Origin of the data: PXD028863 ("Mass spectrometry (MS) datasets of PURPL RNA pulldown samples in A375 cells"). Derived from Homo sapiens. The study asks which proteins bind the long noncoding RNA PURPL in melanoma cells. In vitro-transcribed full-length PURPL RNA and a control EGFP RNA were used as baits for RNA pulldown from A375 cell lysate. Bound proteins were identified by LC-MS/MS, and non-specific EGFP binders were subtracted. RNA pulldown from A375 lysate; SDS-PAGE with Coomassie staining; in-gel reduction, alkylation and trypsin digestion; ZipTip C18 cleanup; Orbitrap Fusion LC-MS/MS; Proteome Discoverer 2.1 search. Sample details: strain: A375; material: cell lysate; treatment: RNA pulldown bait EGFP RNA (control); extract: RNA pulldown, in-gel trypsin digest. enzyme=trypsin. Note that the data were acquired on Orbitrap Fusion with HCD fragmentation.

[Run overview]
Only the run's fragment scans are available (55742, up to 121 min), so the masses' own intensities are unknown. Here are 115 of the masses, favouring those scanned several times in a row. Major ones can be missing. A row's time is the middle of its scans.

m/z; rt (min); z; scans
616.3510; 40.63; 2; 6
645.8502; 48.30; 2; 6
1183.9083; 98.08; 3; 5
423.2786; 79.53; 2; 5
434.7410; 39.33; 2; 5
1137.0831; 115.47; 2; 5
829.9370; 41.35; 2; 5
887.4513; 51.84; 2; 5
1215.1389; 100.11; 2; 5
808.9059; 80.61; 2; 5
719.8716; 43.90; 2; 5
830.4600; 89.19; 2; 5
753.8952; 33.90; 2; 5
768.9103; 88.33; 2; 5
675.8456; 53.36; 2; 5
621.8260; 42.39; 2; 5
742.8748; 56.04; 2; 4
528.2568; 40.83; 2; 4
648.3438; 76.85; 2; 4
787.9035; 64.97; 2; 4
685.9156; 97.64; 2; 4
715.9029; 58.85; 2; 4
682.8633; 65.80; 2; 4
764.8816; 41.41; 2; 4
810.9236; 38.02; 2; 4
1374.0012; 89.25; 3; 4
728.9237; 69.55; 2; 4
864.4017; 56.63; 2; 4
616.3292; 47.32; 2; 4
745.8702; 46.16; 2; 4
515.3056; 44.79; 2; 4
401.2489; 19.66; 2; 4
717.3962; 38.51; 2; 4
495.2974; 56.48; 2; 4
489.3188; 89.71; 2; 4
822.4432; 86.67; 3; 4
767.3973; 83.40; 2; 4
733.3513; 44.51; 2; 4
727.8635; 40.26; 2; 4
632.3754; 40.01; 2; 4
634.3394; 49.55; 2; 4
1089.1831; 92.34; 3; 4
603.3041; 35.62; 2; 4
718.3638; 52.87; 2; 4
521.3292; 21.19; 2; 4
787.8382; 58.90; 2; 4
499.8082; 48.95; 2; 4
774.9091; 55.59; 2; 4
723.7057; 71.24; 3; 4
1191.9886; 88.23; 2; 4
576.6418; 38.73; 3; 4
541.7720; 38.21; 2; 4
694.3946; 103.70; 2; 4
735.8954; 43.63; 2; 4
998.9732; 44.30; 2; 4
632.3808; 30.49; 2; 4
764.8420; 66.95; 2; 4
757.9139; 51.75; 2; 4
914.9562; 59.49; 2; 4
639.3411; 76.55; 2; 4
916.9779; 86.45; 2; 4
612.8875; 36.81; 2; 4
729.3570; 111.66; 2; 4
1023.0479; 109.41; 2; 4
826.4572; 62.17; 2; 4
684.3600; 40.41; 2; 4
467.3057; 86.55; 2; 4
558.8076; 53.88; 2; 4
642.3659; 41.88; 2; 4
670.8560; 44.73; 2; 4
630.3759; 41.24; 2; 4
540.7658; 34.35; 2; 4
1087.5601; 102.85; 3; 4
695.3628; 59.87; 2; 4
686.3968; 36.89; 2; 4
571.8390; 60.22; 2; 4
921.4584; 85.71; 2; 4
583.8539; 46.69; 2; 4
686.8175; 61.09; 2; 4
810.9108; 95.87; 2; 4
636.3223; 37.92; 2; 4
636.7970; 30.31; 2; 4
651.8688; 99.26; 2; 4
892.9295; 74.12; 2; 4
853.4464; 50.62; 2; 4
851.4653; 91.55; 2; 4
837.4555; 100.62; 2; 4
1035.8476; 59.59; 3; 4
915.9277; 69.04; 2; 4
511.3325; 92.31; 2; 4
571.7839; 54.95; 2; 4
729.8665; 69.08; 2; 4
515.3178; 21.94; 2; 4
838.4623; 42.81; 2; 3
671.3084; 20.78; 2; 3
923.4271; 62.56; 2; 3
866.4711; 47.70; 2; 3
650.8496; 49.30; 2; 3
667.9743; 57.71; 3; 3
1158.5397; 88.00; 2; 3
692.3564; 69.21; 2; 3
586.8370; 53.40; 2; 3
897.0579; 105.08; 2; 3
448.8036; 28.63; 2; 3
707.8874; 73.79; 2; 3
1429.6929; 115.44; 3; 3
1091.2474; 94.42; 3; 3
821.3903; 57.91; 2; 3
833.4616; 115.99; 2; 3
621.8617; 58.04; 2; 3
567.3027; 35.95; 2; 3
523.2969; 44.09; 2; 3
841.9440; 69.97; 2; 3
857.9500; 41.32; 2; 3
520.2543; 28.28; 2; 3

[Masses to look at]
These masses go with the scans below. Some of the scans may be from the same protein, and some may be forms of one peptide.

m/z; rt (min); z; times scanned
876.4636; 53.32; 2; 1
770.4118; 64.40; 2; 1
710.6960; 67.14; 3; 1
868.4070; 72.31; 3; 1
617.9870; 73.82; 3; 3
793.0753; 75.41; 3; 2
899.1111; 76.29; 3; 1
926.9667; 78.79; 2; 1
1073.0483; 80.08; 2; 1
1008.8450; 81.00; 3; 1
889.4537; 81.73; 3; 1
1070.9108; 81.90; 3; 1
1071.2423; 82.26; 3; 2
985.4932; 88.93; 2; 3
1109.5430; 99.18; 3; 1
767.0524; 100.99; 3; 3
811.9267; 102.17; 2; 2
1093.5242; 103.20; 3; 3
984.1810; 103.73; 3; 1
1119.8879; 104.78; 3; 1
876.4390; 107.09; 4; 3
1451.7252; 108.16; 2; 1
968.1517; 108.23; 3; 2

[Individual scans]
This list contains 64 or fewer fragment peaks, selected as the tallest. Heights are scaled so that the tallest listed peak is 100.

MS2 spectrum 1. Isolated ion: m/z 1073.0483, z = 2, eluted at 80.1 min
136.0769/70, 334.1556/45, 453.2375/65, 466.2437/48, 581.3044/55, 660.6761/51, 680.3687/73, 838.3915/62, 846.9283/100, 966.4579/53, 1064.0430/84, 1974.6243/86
Call: FLTSEKLMDLQLSDSNFR with an M+1 precursor
How sure: 0.50
From: THO complex subunit 1 (THOC1, Q96FV9), if the peptide is right
Assigned peaks:
| m/z | ion |
|---|---|
| 838.39 | y7 |
| 966.46 | y8 |
| 581.30 | b10-NH3++ |
| 1064.04 | parent-NH3++ |

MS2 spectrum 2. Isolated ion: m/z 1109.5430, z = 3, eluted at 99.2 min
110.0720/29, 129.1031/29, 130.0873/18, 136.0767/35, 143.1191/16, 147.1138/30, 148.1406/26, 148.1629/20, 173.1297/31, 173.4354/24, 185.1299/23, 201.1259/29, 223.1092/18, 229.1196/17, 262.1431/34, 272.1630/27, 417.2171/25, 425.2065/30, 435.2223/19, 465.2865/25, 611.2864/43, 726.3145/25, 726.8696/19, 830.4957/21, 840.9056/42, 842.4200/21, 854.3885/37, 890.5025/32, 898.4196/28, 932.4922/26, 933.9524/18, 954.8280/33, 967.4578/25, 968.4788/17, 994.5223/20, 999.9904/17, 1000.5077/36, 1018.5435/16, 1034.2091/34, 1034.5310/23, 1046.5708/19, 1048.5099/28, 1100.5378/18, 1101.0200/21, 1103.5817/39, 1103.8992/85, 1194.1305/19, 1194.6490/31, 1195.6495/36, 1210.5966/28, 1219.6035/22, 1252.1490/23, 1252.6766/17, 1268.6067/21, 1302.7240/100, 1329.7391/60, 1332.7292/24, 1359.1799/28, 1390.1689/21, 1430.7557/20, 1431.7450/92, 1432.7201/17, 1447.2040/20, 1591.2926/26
Call: LASYLDKVQALEEANNDLEN[+0.9840]KIQDWYDK
How sure: 0.60
Next best: LASYLDKVQALEEAN[+0.9840]NDLENKIQDWYDK 0.25
These differ only in where the modification sits.
From: Keratin, type I cytoskeletal 9 (KRT9, P35527) (or a close relative), a common contaminant
Assigned peaks for the first candidate:
| m/z | ion |
|---|---|
| 147.11 | y1 |
| 262.14 | y2 |
| 425.21 | y3 |
| 611.29 | y4 |
| 726.31 | y5 |
| 967.46 | y7 |
| 898.42 | y14++ |
| 1268.61 | y21++ |
| 1390.17 | y23++ |
| 185.13 | b2 |
| 272.16 | b3 |
| 435.22 | b4 |
| 890.50 | b8 |
| 129.10 | y1-H2O |
| 130.09 | y1-NH3 |
| 417.22 | b4-H2O |
| 136.08 | immonium Y |

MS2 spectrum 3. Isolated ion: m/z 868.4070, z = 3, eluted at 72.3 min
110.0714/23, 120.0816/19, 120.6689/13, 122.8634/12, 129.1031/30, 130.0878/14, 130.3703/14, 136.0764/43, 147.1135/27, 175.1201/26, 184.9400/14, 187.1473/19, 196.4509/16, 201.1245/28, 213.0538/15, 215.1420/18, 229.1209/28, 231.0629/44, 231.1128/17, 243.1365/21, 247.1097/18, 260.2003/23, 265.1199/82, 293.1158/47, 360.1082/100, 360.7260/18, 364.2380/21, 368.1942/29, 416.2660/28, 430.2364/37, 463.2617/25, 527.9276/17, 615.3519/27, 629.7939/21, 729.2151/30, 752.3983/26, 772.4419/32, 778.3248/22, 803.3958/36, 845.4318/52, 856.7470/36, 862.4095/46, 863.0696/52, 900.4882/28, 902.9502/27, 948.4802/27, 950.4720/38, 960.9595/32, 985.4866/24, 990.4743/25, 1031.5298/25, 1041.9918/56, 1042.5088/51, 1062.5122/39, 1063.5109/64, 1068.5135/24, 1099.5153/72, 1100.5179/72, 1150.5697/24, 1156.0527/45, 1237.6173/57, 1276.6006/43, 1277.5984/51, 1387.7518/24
Call: EYLDYDDTRYHTMQAAVDAVAR
How sure: 0.90
From: Nucleolar complex protein 4 homolog (NOC4L, Q9BVI4)
Assigned peaks:
| m/z | ion |
|---|---|
| 175.12 | y1 |
| 416.27 | y4 |
| 772.44 | y8 |
| 900.49 | y9 |
| 1031.53 | y10 |
| 845.43 | y15++ |
| 902.95 | y16++ |
| 1041.99 | y18++ |
| 1099.52 | y19++ |
| 1156.05 | y20++ |
| 293.12 | b2 |
| 778.32 | b12-NH3++ |
| 265.12 | a2 |
| 862.41 | parent-H2O+++ |
| 110.07 | immonium H |
| 136.08 | immonium Y |
Likely interfering peptide: LGNTISSLFGGGTTPDAK (2+, m/z 868.46): y1 147.11, y4 430.24, y9 803.40, y10 950.47, y13 1237.62

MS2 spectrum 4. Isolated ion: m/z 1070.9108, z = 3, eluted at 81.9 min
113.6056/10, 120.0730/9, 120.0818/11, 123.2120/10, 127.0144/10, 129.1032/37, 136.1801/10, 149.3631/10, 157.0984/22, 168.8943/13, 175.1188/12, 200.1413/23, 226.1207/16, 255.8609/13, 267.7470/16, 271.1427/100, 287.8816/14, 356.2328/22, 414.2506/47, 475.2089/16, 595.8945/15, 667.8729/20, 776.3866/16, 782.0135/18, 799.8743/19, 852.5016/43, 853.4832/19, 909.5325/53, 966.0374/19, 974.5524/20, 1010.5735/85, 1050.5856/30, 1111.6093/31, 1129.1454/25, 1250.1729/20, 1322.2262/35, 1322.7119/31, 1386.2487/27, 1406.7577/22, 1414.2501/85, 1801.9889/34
Call: GVNIGGAGSYIYEKPLAEGPQVTGPIEVPAAR
How sure: 0.90
From: Cysteine-rich protein 2 (CRIP2, P52943)
Assigned peaks:
| m/z | ion |
|---|---|
| 175.12 | y1 |
| 414.25 | y4 |
| 852.50 | y8 |
| 909.53 | y9 |
| 1010.57 | y10 |
| 667.87 | y13++ |
| 1801.99 | y18 |
| 1111.61 | y21++ |
| 1414.25 | y28++ |
| 157.10 | b2 |
| 271.14 | b3 |
| 129.10 | a2 |
| 226.12 | internal PQ |

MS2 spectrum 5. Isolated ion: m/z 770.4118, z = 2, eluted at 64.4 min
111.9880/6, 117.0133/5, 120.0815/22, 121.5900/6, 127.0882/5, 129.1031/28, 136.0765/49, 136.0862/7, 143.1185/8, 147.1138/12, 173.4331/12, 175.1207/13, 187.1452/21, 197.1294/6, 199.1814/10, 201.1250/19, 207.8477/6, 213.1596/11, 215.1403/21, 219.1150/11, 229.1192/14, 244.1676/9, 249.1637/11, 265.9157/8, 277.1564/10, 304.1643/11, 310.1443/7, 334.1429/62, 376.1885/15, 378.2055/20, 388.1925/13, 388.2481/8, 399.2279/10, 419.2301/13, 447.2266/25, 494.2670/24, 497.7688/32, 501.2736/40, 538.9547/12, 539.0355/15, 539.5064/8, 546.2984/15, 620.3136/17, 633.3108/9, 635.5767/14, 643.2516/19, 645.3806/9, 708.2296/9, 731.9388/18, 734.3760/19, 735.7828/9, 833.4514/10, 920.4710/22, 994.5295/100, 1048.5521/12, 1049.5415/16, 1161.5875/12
Call: AFDLVPPEAVPEQK
How sure: 0.90
From: Phosphopentomutase (PGM2, Q96G03)
Assigned peaks:
| m/z | ion |
|---|---|
| 147.11 | y1 |
| 501.27 | y4 |
| 994.53 | y9 |
| 497.77 | y9++ |
| 219.12 | b2 |
| 334.14 | b3 |
| 447.23 | b4 |
| 546.30 | b5 |
| 129.10 | y1-H2O |
| 419.23 | a4 |
| 376.19 | internal FDL |
| 494.27 | internal PPEAV |
| 120.08 | immonium F |

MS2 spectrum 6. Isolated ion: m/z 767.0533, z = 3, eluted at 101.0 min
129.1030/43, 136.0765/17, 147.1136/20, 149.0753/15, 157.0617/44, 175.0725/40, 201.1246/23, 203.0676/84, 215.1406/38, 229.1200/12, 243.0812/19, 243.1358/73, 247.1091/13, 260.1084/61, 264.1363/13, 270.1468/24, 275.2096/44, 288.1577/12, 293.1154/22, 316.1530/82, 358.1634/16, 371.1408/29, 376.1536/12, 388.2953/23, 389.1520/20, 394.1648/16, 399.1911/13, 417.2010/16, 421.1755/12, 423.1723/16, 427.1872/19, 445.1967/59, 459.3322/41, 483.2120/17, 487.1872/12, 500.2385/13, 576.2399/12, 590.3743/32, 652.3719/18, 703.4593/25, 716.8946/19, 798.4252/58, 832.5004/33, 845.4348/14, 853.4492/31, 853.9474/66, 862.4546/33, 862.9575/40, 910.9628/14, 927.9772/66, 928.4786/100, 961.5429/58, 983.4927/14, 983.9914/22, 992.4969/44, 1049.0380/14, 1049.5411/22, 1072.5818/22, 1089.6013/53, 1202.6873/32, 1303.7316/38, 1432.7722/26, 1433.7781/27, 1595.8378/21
Call: SDLEMQYETLQEELMALKK
How sure: 0.99
From: Keratin, type I cytoskeletal 9 (KRT9, P35527) (or a close relative), a common contaminant
Assigned peaks:
| m/z | ion |
|---|---|
| 147.11 | y1 |
| 275.21 | y2 |
| 388.30 | y3 |
| 459.33 | y4 |
| 590.37 | y5 |
| 703.46 | y6 |
| 832.50 | y7 |
| 961.54 | y8 |
| 1089.60 | y9 |
| 1202.69 | y10 |
| 1303.73 | y11 |
| 652.37 | y11++ |
| 1432.77 | y12 |
| 716.89 | y12++ |
| 1595.84 | y13 |
| 798.43 | y13++ |
| 862.45 | y14++ |
| 927.98 | y15++ |
| 992.50 | y16++ |
| 1049.04 | y17++ |
| 203.07 | b2 |
| 316.15 | b3 |
| 445.20 | b4 |
| 576.24 | b5 |
| 129.10 | y1-H2O |
| 1072.58 | y9-NH3 |
| 853.45 | y14-H2O++ |
| 853.95 | y14-NH3++ |
| 983.49 | y16-H2O++ |
| 983.99 | y16-NH3++ |
| 427.19 | b4-H2O |
| 175.07 | a2 |
| 288.16 | a3 |
| 417.20 | a4 |
| 201.12 | internal DL-CO |
| 215.14 | internal TL |
| 229.12 | internal DL |
| 243.14 | internal LE |
| 260.11 | internal MQ |
| 293.12 | internal YE |
| 358.16 | internal DLE |
| 371.14 | internal EMQ-H2O |
| 376.15 | internal YET-H2O |
| 389.15 | internal EMQ |
| 394.16 | internal YET |
| 421.18 | internal QYE |
| 423.17 | internal MQY |
| 500.24 | internal LQEE |
| 136.08 | immonium Y |
| 862.96 | y14++ iso1 |
| 928.48 | y15++ iso1 |
| 1049.54 | y17++ iso1 |
| 1433.78 | y12 iso1 |

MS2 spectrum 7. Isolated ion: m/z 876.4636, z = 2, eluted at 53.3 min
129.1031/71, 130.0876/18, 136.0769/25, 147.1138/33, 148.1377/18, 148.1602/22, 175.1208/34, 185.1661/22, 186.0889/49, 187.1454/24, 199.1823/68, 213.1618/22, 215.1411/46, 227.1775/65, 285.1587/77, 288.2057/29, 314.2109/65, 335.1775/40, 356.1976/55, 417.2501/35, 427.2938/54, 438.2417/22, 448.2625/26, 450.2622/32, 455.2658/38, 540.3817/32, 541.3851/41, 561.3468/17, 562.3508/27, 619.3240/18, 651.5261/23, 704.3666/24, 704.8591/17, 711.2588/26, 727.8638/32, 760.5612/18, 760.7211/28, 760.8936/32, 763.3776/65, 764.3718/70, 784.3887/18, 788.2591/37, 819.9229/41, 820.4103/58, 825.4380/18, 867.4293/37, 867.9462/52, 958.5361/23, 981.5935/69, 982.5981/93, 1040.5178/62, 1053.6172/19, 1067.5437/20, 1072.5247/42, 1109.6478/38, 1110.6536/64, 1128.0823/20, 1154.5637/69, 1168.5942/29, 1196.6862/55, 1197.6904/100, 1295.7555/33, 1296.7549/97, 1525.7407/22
Call: ILAGDKNYITMDELR
How sure: 0.99
From: Alpha-actinin-1 (ACTN1, P12814)
Assigned peaks:
| m/z | ion |
|---|---|
| 175.12 | y1 |
| 288.21 | y2 |
| 417.25 | y3 |
| 764.37 | y6 |
| 1040.52 | y8 |
| 1154.56 | y9 |
| 727.86 | y12++ |
| 1525.74 | y13 |
| 763.38 | y13++ |
| 819.92 | y14++ |
| 227.18 | b2 |
| 438.24 | b8++ |
| 199.18 | a2 |
| 867.95 | parent-NH3++ |
| 136.08 | immonium Y |

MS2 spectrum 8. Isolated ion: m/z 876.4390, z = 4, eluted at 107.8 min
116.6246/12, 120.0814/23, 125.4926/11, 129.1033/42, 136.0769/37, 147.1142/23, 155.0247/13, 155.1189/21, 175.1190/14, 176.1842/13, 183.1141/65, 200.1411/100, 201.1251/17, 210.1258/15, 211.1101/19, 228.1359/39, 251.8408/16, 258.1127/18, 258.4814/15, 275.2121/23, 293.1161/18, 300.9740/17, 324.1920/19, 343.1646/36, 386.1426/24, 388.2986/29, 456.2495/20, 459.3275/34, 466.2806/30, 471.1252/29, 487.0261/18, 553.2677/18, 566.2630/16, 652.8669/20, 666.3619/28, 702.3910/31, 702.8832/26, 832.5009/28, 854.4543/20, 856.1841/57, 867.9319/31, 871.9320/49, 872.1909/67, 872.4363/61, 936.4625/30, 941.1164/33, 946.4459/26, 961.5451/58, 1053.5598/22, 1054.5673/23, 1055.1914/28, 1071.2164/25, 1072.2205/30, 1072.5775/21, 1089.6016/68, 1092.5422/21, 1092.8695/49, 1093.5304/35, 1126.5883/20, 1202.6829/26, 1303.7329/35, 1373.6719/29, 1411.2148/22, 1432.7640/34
Against scan 6, the neutral mass is about 1203.59 Da heavier. The peaks in common include scan 6's y3, y4, y7, y8, y9, y10, y11 and y12.
Call: QVLDNLTM[+15.9949]EKSDLEM[+15.9949]QYETLQEELMALKK
How sure: 0.90
From: Keratin, type I cytoskeletal 9 (KRT9, P35527) (or a close relative), a common contaminant
Assigned peaks:
| m/z | ion |
|---|---|
| 147.11 | y1 |
| 275.21 | y2 |
| 388.30 | y3 |
| 459.33 | y4 |
| 832.50 | y7 |
| 961.55 | y8 |
| 1089.60 | y9 |
| 1202.68 | y10 |
| 1303.73 | y11 |
| 1432.76 | y12 |
| 1092.54 | y27+++ |
| 228.14 | b2 |
| 456.25 | b4 |
| 129.10 | y1-H2O |
| 1072.58 | y9-NH3 |
| 210.13 | b2-H2O |
| 211.11 | b2-NH3 |
| 324.19 | b3-NH3 |
| 553.27 | b5-NH3 |
| 666.36 | b6-NH3 |
| 200.14 | a2 |
| 871.93 | parent-H2O++++ |
| 872.19 | parent-NH3++++ |
| 258.11 | internal QE |
| 293.12 | internal YE |
| 343.16 | internal LDN |
| 136.08 | immonium Y |
| 872.44 | parent-NH3++++ iso1 |
| 1092.87 | y27+++ iso1 |

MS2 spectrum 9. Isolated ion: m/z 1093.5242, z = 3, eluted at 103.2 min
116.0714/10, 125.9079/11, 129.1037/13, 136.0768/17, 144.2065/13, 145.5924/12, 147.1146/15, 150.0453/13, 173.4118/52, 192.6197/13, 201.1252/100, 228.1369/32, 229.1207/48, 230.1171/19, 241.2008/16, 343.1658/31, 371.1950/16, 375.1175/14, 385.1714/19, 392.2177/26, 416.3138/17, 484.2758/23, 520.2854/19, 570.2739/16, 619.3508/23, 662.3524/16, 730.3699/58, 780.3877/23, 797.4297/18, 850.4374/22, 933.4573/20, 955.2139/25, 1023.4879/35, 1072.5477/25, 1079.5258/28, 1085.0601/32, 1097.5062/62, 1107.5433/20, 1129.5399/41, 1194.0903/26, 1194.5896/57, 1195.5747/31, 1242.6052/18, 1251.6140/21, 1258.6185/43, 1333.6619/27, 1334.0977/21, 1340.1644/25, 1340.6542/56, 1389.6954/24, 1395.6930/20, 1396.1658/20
Call: DIENQYETQITQIE[+14.0157]HEVSSSGQEVQSSAK
How sure: 0.15
Next best: DIENQYE[+14.0157]TQITQIEHEVSSSGQEVQSSAK 0.10; DIENQYETQITQIEHE[+14.0157]VSSSGQEVQSSAK 0.05
These differ only in where the modification sits.
From: Keratin, type I cytoskeletal 9 (KRT9, P35527) (or a close relative), a common contaminant, if the peptide is right
Assigned peaks for the first candidate:
| m/z | ion |
|---|---|
| 147.11 | y1 |
| 392.22 | y4 |
| 520.29 | y5 |
| 619.35 | y6 |
| 933.46 | y9 |
| 1107.54 | y11 |
| 1194.59 | y12 |
| 780.39 | y15++ |
| 1079.53 | y20++ |
| 1194.09 | y22++ |
| 1258.62 | y23++ |
| 1340.16 | y24++ |
| 229.12 | b2 |
| 129.10 | y1-H2O |
| 730.37 | y7-H2O |
| 1395.69 | y25-NH3++ |
| 201.13 | a2 |
| 136.08 | immonium Y |

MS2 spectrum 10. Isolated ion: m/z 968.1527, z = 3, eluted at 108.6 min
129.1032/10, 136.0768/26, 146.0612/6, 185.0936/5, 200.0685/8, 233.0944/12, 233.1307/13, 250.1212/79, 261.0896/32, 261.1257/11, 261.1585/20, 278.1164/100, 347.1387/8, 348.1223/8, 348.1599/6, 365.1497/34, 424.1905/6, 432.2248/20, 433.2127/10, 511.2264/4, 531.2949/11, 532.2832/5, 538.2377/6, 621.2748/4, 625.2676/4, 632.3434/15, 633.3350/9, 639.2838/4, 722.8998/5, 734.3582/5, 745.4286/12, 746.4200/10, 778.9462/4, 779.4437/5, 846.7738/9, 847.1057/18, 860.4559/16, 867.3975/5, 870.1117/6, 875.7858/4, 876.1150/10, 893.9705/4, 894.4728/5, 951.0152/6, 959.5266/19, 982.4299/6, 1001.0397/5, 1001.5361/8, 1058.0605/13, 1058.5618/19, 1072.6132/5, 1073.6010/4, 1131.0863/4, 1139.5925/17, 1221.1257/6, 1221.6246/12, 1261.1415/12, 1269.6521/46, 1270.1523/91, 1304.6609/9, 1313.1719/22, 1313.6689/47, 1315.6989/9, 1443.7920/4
Call: NYSPYYNTIDDLKDQIVDLTVGNNK
How sure: 0.99
From: Keratin, type I cytoskeletal 9 (KRT9, P35527) (or a close relative), a common contaminant
Assigned peaks:
| m/z | ion |
|---|---|
| 261.16 | y2 |
| 432.22 | y4 |
| 531.29 | y5 |
| 632.34 | y6 |
| 745.43 | y7 |
| 860.46 | y8 |
| 959.53 | y9 |
| 1072.61 | y10 |
| 1315.70 | y12 |
| 1443.79 | y13 |
| 778.95 | y14++ |
| 893.97 | y16++ |
| 1001.04 | y18++ |
| 1058.06 | y19++ |
| 1139.59 | y20++ |
| 1221.13 | y21++ |
| 1269.65 | y22++ |
| 846.77 | y22+++ |
| 1313.17 | y23++ |
| 875.79 | y23+++ |
| 278.12 | b2 |
| 365.15 | b3 |
| 625.27 | b5 |
| 129.10 | y1-H2O |
| 1131.09 | y20-NH3++ |
| 1261.14 | y22-NH3++ |
| 1304.66 | y23-NH3++ |
| 261.09 | b2-NH3 |
| 347.14 | b3-H2O |
| 348.12 | b3-NH3 |
| 250.12 | a2 |
| 185.09 | internal SP |
| 233.13 | internal PY-CO |
| 261.13 | internal PY |
| 348.16 | internal YSP |
| 424.19 | internal PYY |
| 511.23 | internal YSPY |
| 538.24 | internal PYYN |
| 639.28 | internal PYYNT |
| 136.08 | immonium Y |
| 779.44 | y14++ iso1 |
| 847.11 | y22+++ iso1 |
| 876.12 | y23+++ iso1 |
| 894.47 | y16++ iso1 |
| 1001.54 | y18++ iso1 |
| 1058.56 | y19++ iso1 |
| 1221.62 | y21++ iso1 |
| 1270.15 | y22++ iso1 |
| 1313.67 | y23++ iso1 |

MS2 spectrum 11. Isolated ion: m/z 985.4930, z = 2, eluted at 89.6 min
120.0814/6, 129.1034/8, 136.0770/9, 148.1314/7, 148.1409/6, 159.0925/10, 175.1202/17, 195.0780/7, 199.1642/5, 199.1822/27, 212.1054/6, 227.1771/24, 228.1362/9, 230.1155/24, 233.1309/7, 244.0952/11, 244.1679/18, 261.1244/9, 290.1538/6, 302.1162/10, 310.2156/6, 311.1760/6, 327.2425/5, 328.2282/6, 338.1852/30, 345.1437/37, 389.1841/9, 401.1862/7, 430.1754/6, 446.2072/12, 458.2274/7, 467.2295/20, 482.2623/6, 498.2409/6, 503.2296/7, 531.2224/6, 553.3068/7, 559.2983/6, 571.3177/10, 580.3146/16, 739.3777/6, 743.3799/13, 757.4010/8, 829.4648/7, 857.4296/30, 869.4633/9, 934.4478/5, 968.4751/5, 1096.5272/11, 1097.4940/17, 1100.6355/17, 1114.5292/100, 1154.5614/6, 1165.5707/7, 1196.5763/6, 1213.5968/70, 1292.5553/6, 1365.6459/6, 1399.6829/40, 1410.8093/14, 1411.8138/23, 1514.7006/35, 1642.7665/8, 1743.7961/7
Call: LLTQDWVQENYLEYR
How sure: 0.99
From: Melanoma-associated antigen 4 (MAGEA4, P43358) (or a close relative)
Assigned peaks:
| m/z | ion |
|---|---|
| 175.12 | y1 |
| 338.19 | y2 |
| 467.23 | y3 |
| 580.31 | y4 |
| 743.38 | y5 |
| 857.43 | y6 |
| 1114.53 | y8 |
| 1213.60 | y9 |
| 1399.68 | y10 |
| 1514.70 | y11 |
| 1642.77 | y12 |
| 1743.80 | y13 |
| 227.18 | b2 |
| 328.23 | b3 |
| 571.32 | b5 |
| 757.40 | b6 |
| 1097.49 | y8-NH3 |
| 1196.58 | y9-NH3 |
| 310.22 | b3-H2O |
| 553.31 | b5-H2O |
| 739.38 | b6-H2O |
| 1096.53 | b9-NH3 |
| 199.18 | a2 |
| 212.11 | internal TQ-H2O |
| 228.14 | internal VQ |
| 230.12 | internal TQ |
| 244.10 | internal QD |
| 302.12 | internal DW |
| 345.14 | internal TQD |
| 401.19 | internal DWV |
| 430.18 | internal QDW |
| 458.23 | internal LTQD |
| 531.22 | internal TQDW |
| 136.08 | immonium Y |
| 159.09 | immonium W |

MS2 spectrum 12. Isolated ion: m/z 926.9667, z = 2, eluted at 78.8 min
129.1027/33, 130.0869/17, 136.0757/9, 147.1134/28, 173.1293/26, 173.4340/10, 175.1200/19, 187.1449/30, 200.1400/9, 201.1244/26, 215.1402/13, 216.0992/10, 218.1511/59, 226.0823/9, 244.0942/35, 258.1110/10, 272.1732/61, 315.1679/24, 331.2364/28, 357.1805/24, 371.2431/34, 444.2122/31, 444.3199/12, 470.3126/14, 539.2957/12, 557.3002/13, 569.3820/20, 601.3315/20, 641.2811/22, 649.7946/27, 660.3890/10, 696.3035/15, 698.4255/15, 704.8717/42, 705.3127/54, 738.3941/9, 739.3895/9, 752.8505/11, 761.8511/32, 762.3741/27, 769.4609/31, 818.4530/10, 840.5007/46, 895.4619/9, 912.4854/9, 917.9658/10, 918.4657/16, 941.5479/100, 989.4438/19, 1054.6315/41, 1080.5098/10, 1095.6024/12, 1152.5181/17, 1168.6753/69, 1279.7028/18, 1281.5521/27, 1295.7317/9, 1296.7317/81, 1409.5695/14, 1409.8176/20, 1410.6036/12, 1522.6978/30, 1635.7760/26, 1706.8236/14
Call: TLN[+0.9840]DMRQEYEQLIAK
How sure: 0.80
Next best: TLNDMRQ[+0.9840]EYEQLIAK 0.10
These differ only in where the modification sits.
From: Keratin, type I cytoskeletal 9 (KRT9, P35527) (or a close relative), a common contaminant
Assigned peaks for the first candidate:
| m/z | ion |
|---|---|
| 147.11 | y1 |
| 218.15 | y2 |
| 331.24 | y3 |
| 444.32 | y4 |
| 704.87 | y11++ |
| 762.37 | y12++ |
| 215.14 | b2 |
| 989.44 | b8 |
| 1152.52 | b9 |
| 1281.55 | b10 |
| 641.28 | b10++ |
| 705.31 | b11++ |
| 1522.70 | b12 |
| 761.85 | b12++ |
| 1635.78 | b13 |
| 1706.82 | b14 |
| 129.10 | y1-H2O |
| 130.09 | y1-NH3 |
| 200.14 | y2-H2O |
| 201.12 | y2-NH3 |
| 696.30 | b11-H2O++ |
| 752.85 | b12-H2O++ |
| 187.14 | a2 |
| 917.97 | parent-H2O++ |
| 918.47 | parent-NH3++ |
| 136.08 | immonium Y |

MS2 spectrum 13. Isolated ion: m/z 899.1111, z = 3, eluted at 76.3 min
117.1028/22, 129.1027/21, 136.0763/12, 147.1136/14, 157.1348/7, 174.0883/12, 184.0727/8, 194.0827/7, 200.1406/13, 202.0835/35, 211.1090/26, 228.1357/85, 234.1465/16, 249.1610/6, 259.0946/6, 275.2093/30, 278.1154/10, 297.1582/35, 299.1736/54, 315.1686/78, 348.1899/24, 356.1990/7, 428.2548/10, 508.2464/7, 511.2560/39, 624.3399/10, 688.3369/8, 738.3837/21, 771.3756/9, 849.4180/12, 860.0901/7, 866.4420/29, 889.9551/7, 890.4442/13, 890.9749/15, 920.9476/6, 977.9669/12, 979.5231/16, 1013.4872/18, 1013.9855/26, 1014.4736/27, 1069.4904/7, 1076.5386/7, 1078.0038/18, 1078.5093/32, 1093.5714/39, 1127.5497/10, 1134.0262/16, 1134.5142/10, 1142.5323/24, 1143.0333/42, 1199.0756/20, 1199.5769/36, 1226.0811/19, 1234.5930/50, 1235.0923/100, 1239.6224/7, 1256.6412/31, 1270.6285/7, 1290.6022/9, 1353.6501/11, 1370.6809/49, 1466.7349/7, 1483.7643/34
Call: VQALEEANNDLENKIQDW[+31.9898]YDKK
How sure: 0.85
From: Keratin, type I cytoskeletal 9 (KRT9, P35527) (or a close relative), a common contaminant
Assigned peaks:
| m/z | ion |
|---|---|
| 147.11 | y1 |
| 275.21 | y2 |
| 771.38 | y5 |
| 1127.55 | y8 |
| 920.95 | y14++ |
| 977.97 | y15++ |
| 1013.49 | y16++ |
| 1078.00 | y17++ |
| 1142.53 | y18++ |
| 1199.08 | y19++ |
| 1234.59 | y20++ |
| 228.14 | b2 |
| 299.17 | b3 |
| 129.10 | y1-H2O |
| 1069.49 | y17-NH3++ |
| 1134.03 | y18-NH3++ |
| 1226.08 | y20-NH3++ |
| 211.11 | b2-NH3 |
| 200.14 | a2 |
| 136.08 | immonium Y |
| 1013.99 | y16++ iso1 |
| 1078.51 | y17++ iso1 |
| 1143.03 | y18++ iso1 |
| 1199.58 | y19++ iso1 |
| 1235.09 | y20++ iso1 |

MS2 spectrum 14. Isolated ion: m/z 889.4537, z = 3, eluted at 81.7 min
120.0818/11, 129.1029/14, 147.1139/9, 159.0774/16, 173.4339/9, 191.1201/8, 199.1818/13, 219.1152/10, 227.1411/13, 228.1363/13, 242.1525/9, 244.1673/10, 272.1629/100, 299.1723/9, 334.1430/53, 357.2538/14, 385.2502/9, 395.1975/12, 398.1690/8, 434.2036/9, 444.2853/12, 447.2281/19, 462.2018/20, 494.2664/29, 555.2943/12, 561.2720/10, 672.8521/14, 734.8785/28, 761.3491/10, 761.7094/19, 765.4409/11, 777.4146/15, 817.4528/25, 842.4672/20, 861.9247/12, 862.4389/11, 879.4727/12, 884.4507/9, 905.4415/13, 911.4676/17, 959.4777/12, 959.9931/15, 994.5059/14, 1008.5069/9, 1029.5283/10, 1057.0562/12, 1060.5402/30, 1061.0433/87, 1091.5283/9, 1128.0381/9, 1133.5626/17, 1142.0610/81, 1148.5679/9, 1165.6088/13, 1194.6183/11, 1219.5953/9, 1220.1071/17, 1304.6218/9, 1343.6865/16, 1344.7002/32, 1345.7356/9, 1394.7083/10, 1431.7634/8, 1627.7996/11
Against scan 5, this peptide measures about 1126.53 Da heavier. Recurring here: that scan's b2, b3, b4 and y1. Moved by the same mass, divided by the ion's charge: scan 5's y4 to 1627.80 (y14 here), y9++ to 1061.04 (y19++ here).
Call: AFDLVPPEAVPEQ[+0.9840]KDPDPEFPTVK
How sure: 0.85
From: Phosphopentomutase (PGM2, Q96G03)
Assigned peaks:
| m/z | ion |
|---|---|
| 147.11 | y1 |
| 444.29 | y4 |
| 817.45 | y7 |
| 1029.53 | y9 |
| 1627.80 | y14 |
| 1061.04 | y19++ |
| 219.12 | b2 |
| 334.14 | b3 |
| 447.23 | b4 |
| 1394.71 | b13 |
| 129.10 | y1-H2O |
| 191.12 | a2 |
| 395.20 | internal PPEA |
| 494.27 | internal PPEAV |
| 120.08 | immonium F |

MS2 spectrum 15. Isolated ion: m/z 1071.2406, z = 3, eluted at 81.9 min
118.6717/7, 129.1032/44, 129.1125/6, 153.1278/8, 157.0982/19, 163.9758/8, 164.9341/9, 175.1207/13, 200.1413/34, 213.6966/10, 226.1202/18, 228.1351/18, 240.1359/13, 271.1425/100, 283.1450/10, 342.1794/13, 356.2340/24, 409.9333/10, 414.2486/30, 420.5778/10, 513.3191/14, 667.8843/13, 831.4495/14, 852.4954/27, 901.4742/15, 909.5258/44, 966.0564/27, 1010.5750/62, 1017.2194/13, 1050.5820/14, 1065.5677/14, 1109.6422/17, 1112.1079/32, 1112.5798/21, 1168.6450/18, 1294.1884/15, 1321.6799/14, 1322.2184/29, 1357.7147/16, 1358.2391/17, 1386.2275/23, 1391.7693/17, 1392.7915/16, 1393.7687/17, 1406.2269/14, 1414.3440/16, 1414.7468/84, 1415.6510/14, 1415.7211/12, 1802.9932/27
Call: unknown

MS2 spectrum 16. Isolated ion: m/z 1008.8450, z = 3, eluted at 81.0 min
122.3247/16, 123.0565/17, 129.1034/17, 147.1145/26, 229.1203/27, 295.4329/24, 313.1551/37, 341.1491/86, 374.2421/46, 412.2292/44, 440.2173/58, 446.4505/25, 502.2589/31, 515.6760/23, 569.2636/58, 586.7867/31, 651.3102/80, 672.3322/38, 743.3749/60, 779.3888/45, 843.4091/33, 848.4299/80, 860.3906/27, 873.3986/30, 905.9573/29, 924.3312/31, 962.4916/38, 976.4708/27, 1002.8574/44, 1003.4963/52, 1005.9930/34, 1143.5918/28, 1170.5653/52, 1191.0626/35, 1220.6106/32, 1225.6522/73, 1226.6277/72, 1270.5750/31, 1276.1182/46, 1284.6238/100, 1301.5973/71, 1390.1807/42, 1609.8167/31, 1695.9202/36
Call: RLEASDGGLDSAELAAELGMEHQAVVGAVK with an M+1 precursor
How sure: 0.55
Next best: RLEASDGGLDSAELAAELGMEHQ[+0.9840]AVVGAVK 0.20
Either deamidation, or the instrument picked a heavier isotope.
From: Phenylalanine--tRNA ligase alpha subunit (FARSA, Q9Y285), if the peptide is right
Assigned peaks for the first candidate:
| m/z | ion |
|---|---|
| 147.11 | y1 |
| 374.24 | y4 |
| 1225.65 | y12 |
| 1609.82 | y16 |
| 672.33 | b6 |
| 586.79 | b12++ |
| 1301.60 | b13 |
| 651.31 | b13++ |
| 743.37 | b15++ |
| 843.41 | b17++ |
| 1191.06 | b23++ |
| 1276.12 | b25++ |
| 129.10 | y1-H2O |
| 1002.86 | parent-NH3+++ |

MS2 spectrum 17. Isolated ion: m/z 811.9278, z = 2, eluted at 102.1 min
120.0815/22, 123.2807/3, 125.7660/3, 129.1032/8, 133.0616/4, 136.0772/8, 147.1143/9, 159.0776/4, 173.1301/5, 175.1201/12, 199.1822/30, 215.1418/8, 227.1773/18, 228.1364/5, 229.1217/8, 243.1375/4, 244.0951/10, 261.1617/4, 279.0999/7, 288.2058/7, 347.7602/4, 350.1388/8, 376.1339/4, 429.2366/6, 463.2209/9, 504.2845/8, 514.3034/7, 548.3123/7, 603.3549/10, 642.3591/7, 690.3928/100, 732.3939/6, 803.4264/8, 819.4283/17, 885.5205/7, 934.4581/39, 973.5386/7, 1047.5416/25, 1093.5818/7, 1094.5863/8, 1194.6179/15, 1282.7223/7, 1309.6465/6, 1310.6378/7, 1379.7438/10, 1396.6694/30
Call: LLSDFLDSEVSELR
How sure: 0.99
From: Condensin complex subunit 3 (NCAPG, Q9BPX3)
Assigned peaks:
| m/z | ion |
|---|---|
| 175.12 | y1 |
| 288.21 | y2 |
| 504.28 | y4 |
| 603.35 | y5 |
| 732.39 | y6 |
| 819.43 | y7 |
| 934.46 | y8 |
| 1047.54 | y9 |
| 1194.62 | y10 |
| 1309.65 | y11 |
| 1396.67 | y12 |
| 227.18 | b2 |
| 429.24 | b4 |
| 199.18 | a2 |
| 215.14 | internal EL-CO |
| 229.12 | internal LD |
| 243.14 | internal EL |
| 261.16 | internal FL |
| 350.14 | internal SDF |
| 463.22 | internal LSDF |
| 120.08 | immonium F |

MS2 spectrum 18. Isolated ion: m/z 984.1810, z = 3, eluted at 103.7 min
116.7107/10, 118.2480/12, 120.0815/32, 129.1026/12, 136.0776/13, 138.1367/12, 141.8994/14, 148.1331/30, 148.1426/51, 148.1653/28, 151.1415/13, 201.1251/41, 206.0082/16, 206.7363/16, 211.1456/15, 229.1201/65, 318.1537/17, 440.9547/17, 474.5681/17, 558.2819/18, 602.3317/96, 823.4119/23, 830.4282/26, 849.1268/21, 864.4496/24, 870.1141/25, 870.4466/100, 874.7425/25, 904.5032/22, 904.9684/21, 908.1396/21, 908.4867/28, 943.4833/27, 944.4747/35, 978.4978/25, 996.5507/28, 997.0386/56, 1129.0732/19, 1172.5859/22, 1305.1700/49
Call: DLLPSDM[+15.9949]AVALLEAQ[+0.9840]AGTGHIIDPATSAR
How sure: 0.45
Next best: DLLPSDM[+15.9949]AVALLEAQAGTGHIIDPATSAR with an M+1 precursor 0.10
Either deamidation, or the instrument picked a heavier isotope.
From: Plectin (PLEC, Q15149), if the peptide is right
Assigned peaks for the first candidate:
| m/z | ion |
|---|---|
| 602.33 | y6 |
| 830.43 | y8 |
| 904.97 | y18++ |
| 997.04 | y20++ |
| 1305.17 | y26++ |
| 870.45 | y26+++ |
| 908.14 | y27+++ |
| 229.12 | b2 |
| 201.13 | a2 |
| 978.50 | parent-NH3+++ |
| 318.15 | internal M[+15.9949]AV |

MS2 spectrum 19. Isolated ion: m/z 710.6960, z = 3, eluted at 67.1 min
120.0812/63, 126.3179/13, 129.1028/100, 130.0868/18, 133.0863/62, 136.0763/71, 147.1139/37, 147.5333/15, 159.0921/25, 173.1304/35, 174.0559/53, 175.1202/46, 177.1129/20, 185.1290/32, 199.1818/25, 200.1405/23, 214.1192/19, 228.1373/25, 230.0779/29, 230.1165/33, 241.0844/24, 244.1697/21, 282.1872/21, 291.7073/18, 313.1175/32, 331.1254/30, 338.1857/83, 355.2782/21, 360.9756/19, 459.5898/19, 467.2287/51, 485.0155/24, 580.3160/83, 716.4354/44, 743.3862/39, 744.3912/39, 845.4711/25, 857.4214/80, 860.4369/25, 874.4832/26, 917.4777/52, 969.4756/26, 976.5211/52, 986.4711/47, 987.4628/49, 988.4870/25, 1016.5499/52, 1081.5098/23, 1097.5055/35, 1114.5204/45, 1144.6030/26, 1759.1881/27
Compared with scan 11, this peptide measures about 160.09 Da heavier. The peaks in common include that scan's y1, y2, y3, y4, y5, y6 and y8. Shifted by that mass: that scan's b6 to 917.48 (b7 here).
Call: KLLTQDW[+31.9898]VQENYLEYR
How sure: 0.85
From: Melanoma-associated antigen 4 (MAGEA4, P43358) (or a close relative)
Assigned peaks:
| m/z | ion |
|---|---|
| 175.12 | y1 |
| 338.19 | y2 |
| 467.23 | y3 |
| 580.32 | y4 |
| 743.39 | y5 |
| 857.42 | y6 |
| 986.47 | y7 |
| 1114.52 | y8 |
| 355.28 | b3 |
| 917.48 | b7 |
| 1016.55 | b8 |
| 1144.60 | b9 |
| 1097.51 | y8-NH3 |
| 969.48 | b15-H2O++ |
| 136.08 | immonium Y |
| 159.09 | immonium W |

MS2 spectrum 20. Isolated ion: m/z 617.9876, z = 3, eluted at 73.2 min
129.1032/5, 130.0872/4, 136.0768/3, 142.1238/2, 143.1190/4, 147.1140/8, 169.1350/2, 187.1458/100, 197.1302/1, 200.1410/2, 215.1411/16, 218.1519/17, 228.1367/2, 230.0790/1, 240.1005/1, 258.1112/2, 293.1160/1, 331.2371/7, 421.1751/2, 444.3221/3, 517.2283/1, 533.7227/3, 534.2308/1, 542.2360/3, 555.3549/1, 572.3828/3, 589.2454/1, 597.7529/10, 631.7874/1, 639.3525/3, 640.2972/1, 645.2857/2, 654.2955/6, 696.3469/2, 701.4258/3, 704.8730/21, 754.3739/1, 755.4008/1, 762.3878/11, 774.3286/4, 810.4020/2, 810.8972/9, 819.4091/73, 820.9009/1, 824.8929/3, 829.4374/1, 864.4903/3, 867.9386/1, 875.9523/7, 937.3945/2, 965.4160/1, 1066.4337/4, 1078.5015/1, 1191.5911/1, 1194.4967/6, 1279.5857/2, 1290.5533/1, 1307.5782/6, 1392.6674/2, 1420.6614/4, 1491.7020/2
Call: TLNDMRQEYEQLIAK
How sure: 0.99
From: Keratin, type I cytoskeletal 9 (KRT9, P35527) (or a close relative), a common contaminant
Assigned peaks:
| m/z | ion |
|---|---|
| 147.11 | y1 |
| 218.15 | y2 |
| 331.24 | y3 |
| 444.32 | y4 |
| 572.38 | y5 |
| 701.43 | y6 |
| 864.49 | y7 |
| 639.35 | y10++ |
| 704.87 | y11++ |
| 762.39 | y12++ |
| 819.41 | y13++ |
| 875.95 | y14++ |
| 215.14 | b2 |
| 129.10 | y1-H2O |
| 130.09 | y1-NH3 |
| 200.14 | y2-H2O |
| 555.35 | y5-NH3 |
| 810.40 | y13-H2O++ |
| 810.90 | y13-NH3++ |
| 197.13 | b2-H2O |
| 631.79 | b10-H2O++ |
| 187.15 | a2 |
| 228.14 | internal LN |
| 230.08 | internal ND |
| 240.10 | internal QE-H2O |
| 258.11 | internal QE |
| 293.12 | internal EY |
| 421.18 | internal QEY |
| 136.08 | immonium Y |

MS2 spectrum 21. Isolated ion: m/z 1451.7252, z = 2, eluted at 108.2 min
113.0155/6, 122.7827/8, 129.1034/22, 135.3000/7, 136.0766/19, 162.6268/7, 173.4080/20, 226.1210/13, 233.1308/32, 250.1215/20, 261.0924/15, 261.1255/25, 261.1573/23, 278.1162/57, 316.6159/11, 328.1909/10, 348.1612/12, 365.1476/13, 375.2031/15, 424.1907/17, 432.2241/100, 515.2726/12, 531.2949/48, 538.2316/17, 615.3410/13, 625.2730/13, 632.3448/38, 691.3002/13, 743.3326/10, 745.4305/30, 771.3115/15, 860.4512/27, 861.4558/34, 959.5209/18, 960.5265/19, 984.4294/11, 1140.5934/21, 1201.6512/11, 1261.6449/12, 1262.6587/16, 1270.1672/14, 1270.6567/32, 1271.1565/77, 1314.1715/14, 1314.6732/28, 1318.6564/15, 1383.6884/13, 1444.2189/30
Same neutral mass as scan 10, at another charge and at about the same time. Recurring here: that scan's b5, y2, y4, y5, y6, y7, y8 and y9.
Call: NYSPYYNTIDDLKDQIVDLTVGNNK
How sure: 0.90
From: Keratin, type I cytoskeletal 9 (KRT9, P35527) (or a close relative), a common contaminant
Assigned peaks:
| m/z | ion |
|---|---|
| 261.16 | y2 |
| 375.20 | y3 |
| 432.22 | y4 |
| 531.29 | y5 |
| 632.34 | y6 |
| 745.43 | y7 |
| 860.45 | y8 |
| 959.52 | y9 |
| 278.12 | b2 |
| 365.15 | b3 |
| 625.27 | b5 |
| 129.10 | y1-H2O |
| 261.09 | b2-NH3 |
| 771.31 | b6-NH3 |
| 250.12 | a2 |
| 233.13 | internal PY-CO |
| 261.13 | internal PY |
| 328.19 | internal IVD |
| 348.16 | internal YSP |
| 424.19 | internal PYY |
| 538.23 | internal PYYN |
| 136.08 | immonium Y |
| 960.53 | y9 iso1 |

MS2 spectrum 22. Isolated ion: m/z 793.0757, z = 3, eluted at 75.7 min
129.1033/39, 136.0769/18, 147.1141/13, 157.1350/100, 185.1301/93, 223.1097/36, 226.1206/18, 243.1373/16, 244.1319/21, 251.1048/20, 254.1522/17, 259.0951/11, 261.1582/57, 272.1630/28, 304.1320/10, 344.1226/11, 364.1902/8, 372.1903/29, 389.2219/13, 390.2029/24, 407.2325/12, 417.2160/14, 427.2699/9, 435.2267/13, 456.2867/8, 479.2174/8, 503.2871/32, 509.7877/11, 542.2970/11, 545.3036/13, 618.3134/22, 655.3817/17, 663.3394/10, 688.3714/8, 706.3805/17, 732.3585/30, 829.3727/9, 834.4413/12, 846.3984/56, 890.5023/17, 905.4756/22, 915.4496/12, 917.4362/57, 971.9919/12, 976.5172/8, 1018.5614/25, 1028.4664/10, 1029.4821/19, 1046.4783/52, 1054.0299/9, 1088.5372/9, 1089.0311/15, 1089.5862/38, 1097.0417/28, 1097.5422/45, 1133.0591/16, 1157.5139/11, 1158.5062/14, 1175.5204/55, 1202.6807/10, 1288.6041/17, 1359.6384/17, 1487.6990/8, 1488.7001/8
Call: LASYLDKVQALEEANNDLENK
How sure: 0.99
From: Keratin, type I cytoskeletal 9 (KRT9, P35527) (or a close relative), a common contaminant
Assigned peaks:
| m/z | ion |
|---|---|
| 147.11 | y1 |
| 261.16 | y2 |
| 390.20 | y3 |
| 503.29 | y4 |
| 618.31 | y5 |
| 732.36 | y6 |
| 846.40 | y7 |
| 917.44 | y8 |
| 1046.48 | y9 |
| 1175.52 | y10 |
| 1288.60 | y11 |
| 1359.64 | y12 |
| 1487.70 | y13 |
| 915.45 | y16++ |
| 971.99 | y17++ |
| 1097.04 | y19++ |
| 185.13 | b2 |
| 272.16 | b3 |
| 435.23 | b4 |
| 663.34 | b6 |
| 890.50 | b8 |
| 1018.56 | b9 |
| 509.79 | b9++ |
| 1089.59 | b10 |
| 545.30 | b10++ |
| 1202.68 | b11 |
| 129.10 | y1-H2O |
| 244.13 | y2-NH3 |
| 372.19 | y3-H2O |
| 243.14 | y4-H2O++ |
| 829.37 | y7-NH3 |
| 1028.47 | y9-H2O |
| 1157.51 | y10-H2O |
| 1158.51 | y10-NH3 |
| 1088.54 | y19-NH3++ |
| 254.15 | b3-H2O |
| 417.22 | b4-H2O |
| 157.14 | a2 |
| 407.23 | a4 |
| 223.11 | internal SY-CO |
| 251.10 | internal SY |
| 259.10 | internal EE |
| 344.12 | internal NND |
| 364.19 | internal SYL |
| 427.27 | internal KVQA |
| 456.29 | internal LDKV |
| 479.22 | internal SYLD |
| 136.08 | immonium Y |
| 1089.03 | y19-NH3++ iso1 |
| 1097.54 | y19++ iso1 |
| 1488.70 | y13 iso1 |

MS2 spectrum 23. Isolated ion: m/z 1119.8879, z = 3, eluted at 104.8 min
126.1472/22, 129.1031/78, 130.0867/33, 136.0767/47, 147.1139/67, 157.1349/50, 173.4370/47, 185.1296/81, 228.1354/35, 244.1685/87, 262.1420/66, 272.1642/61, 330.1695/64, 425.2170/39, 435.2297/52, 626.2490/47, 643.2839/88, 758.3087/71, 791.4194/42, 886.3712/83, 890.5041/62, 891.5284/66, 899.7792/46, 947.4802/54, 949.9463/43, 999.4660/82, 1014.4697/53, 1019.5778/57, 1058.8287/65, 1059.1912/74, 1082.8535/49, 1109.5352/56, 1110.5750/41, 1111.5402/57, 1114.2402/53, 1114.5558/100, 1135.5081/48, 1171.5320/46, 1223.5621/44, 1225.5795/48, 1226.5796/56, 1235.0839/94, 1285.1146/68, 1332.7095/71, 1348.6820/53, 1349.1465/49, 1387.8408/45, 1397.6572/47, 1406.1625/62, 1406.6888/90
Call: LASYLDKVQALEEANNDLENKIQDW[+31.9898]YDK
How sure: 0.40
From: Keratin, type I cytoskeletal 9 (KRT9, P35527) (or a close relative), a common contaminant, if the peptide is right
Assigned peaks:
| m/z | ion |
|---|---|
| 147.11 | y1 |
| 262.14 | y2 |
| 643.28 | y4 |
| 758.31 | y5 |
| 886.37 | y6 |
| 999.47 | y7 |
| 185.13 | b2 |
| 272.16 | b3 |
| 435.23 | b4 |
| 890.50 | b8 |
| 129.10 | y1-H2O |
| 130.09 | y1-NH3 |
| 626.25 | y4-NH3 |
| 1109.54 | y8-H2O |
| 1223.56 | y9-H2O |
| 1225.58 | y20-H2O++ |
| 157.13 | a2 |
| 244.17 | a3 |
| 136.08 | immonium Y |

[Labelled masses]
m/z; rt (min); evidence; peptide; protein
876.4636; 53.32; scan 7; ILAGDKNYITMDELR; ACTN1
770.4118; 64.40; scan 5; AFDLVPPEAVPEQK; PGM2
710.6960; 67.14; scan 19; KLLTQDW[+31.9898]VQENYLEYR; MAGEA4 (or a close relative)
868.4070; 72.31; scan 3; EYLDYDDTRYHTMQAAVDAVAR; NOC4L
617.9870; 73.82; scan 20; TLNDMRQEYEQLIAK; KRT9 (or a close relative), a contaminant
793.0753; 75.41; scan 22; LASYLDKVQALEEANNDLENK; KRT9 (or a close relative), a contaminant
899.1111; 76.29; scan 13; VQALEEANNDLENKIQDW[+31.9898]YDKK; KRT9 (or a close relative), a contaminant
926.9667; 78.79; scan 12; TLN[+0.9840]DMRQEYEQLIAK (site uncertain); KRT9 (or a close relative), a contaminant
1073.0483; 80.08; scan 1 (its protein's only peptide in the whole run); FLTSEKLMDLQLSDSNFR with an M+1 precursor (only a guess); THOC1, if the peptide is right (rests on one peptide)
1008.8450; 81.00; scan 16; RLEASDGGLDSAELAAELGMEHQAVVGAVK with an M+1 precursor (uncertain); FARSA, if the peptide is right
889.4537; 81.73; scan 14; AFDLVPPEAVPEQ[+0.9840]KDPDPEFPTVK; PGM2
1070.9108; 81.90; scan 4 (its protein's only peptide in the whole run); GVNIGGAGSYIYEKPLAEGPQVTGPIEVPAAR; CRIP2 (rests on one peptide)
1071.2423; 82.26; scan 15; unlabelled; -
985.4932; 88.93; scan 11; LLTQDWVQENYLEYR; MAGEA4 (or a close relative)
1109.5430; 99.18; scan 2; LASYLDKVQALEEANNDLEN[+0.9840]KIQDWYDK (site uncertain); KRT9 (or a close relative), a contaminant
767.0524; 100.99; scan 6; SDLEMQYETLQEELMALKK; KRT9 (or a close relative), a contaminant
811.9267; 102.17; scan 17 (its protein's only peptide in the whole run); LLSDFLDSEVSELR; NCAPG (rests on one peptide)
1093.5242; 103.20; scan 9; DIENQYETQITQIE[+14.0157]HEVSSSGQEVQSSAK (only a guess); KRT9 (or a close relative), a contaminant, if the peptide is right
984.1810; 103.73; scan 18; DLLPSDM[+15.9949]AVALLEAQ[+0.9840]AGTGHIIDPATSAR (only a guess); PLEC, if the peptide is right
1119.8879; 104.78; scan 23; LASYLDKVQALEEANNDLENKIQDW[+31.9898]YDK (only a guess); KRT9 (or a close relative), a contaminant, if the peptide is right
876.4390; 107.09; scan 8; QVLDNLTM[+15.9949]EKSDLEM[+15.9949]QYETLQEELMALKK; KRT9 (or a close relative), a contaminant
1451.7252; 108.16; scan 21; NYSPYYNTIDDLKDQIVDLTVGNNK; KRT9 (or a close relative), a contaminant
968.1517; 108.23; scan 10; NYSPYYNTIDDLKDQIVDLTVGNNK; KRT9 (or a close relative), a contaminant

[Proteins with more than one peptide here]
- Scans 2, 6, 8, 10, 12, 13, 20, 21 and 22: 7 peptides of Keratin, type I cytoskeletal 9 (KRT9, P35527), a common contaminant. These scans cover residues 164-192, 200-224, 262-290 and 322-336 of its 623 residues. Scans 9 and 23 may belong here too.
- Scans 5 and 14: 2 peptides of Phosphopentomutase (PGM2, Q96G03). These scans cover residues 269-292 of its 612 residues.
- Scans 11 and 19: 2 peptides of Melanoma-associated antigen 4 (MAGEA4, P43358). These scans cover residues 245-260 of its 317 residues. Each could also come from a close relative.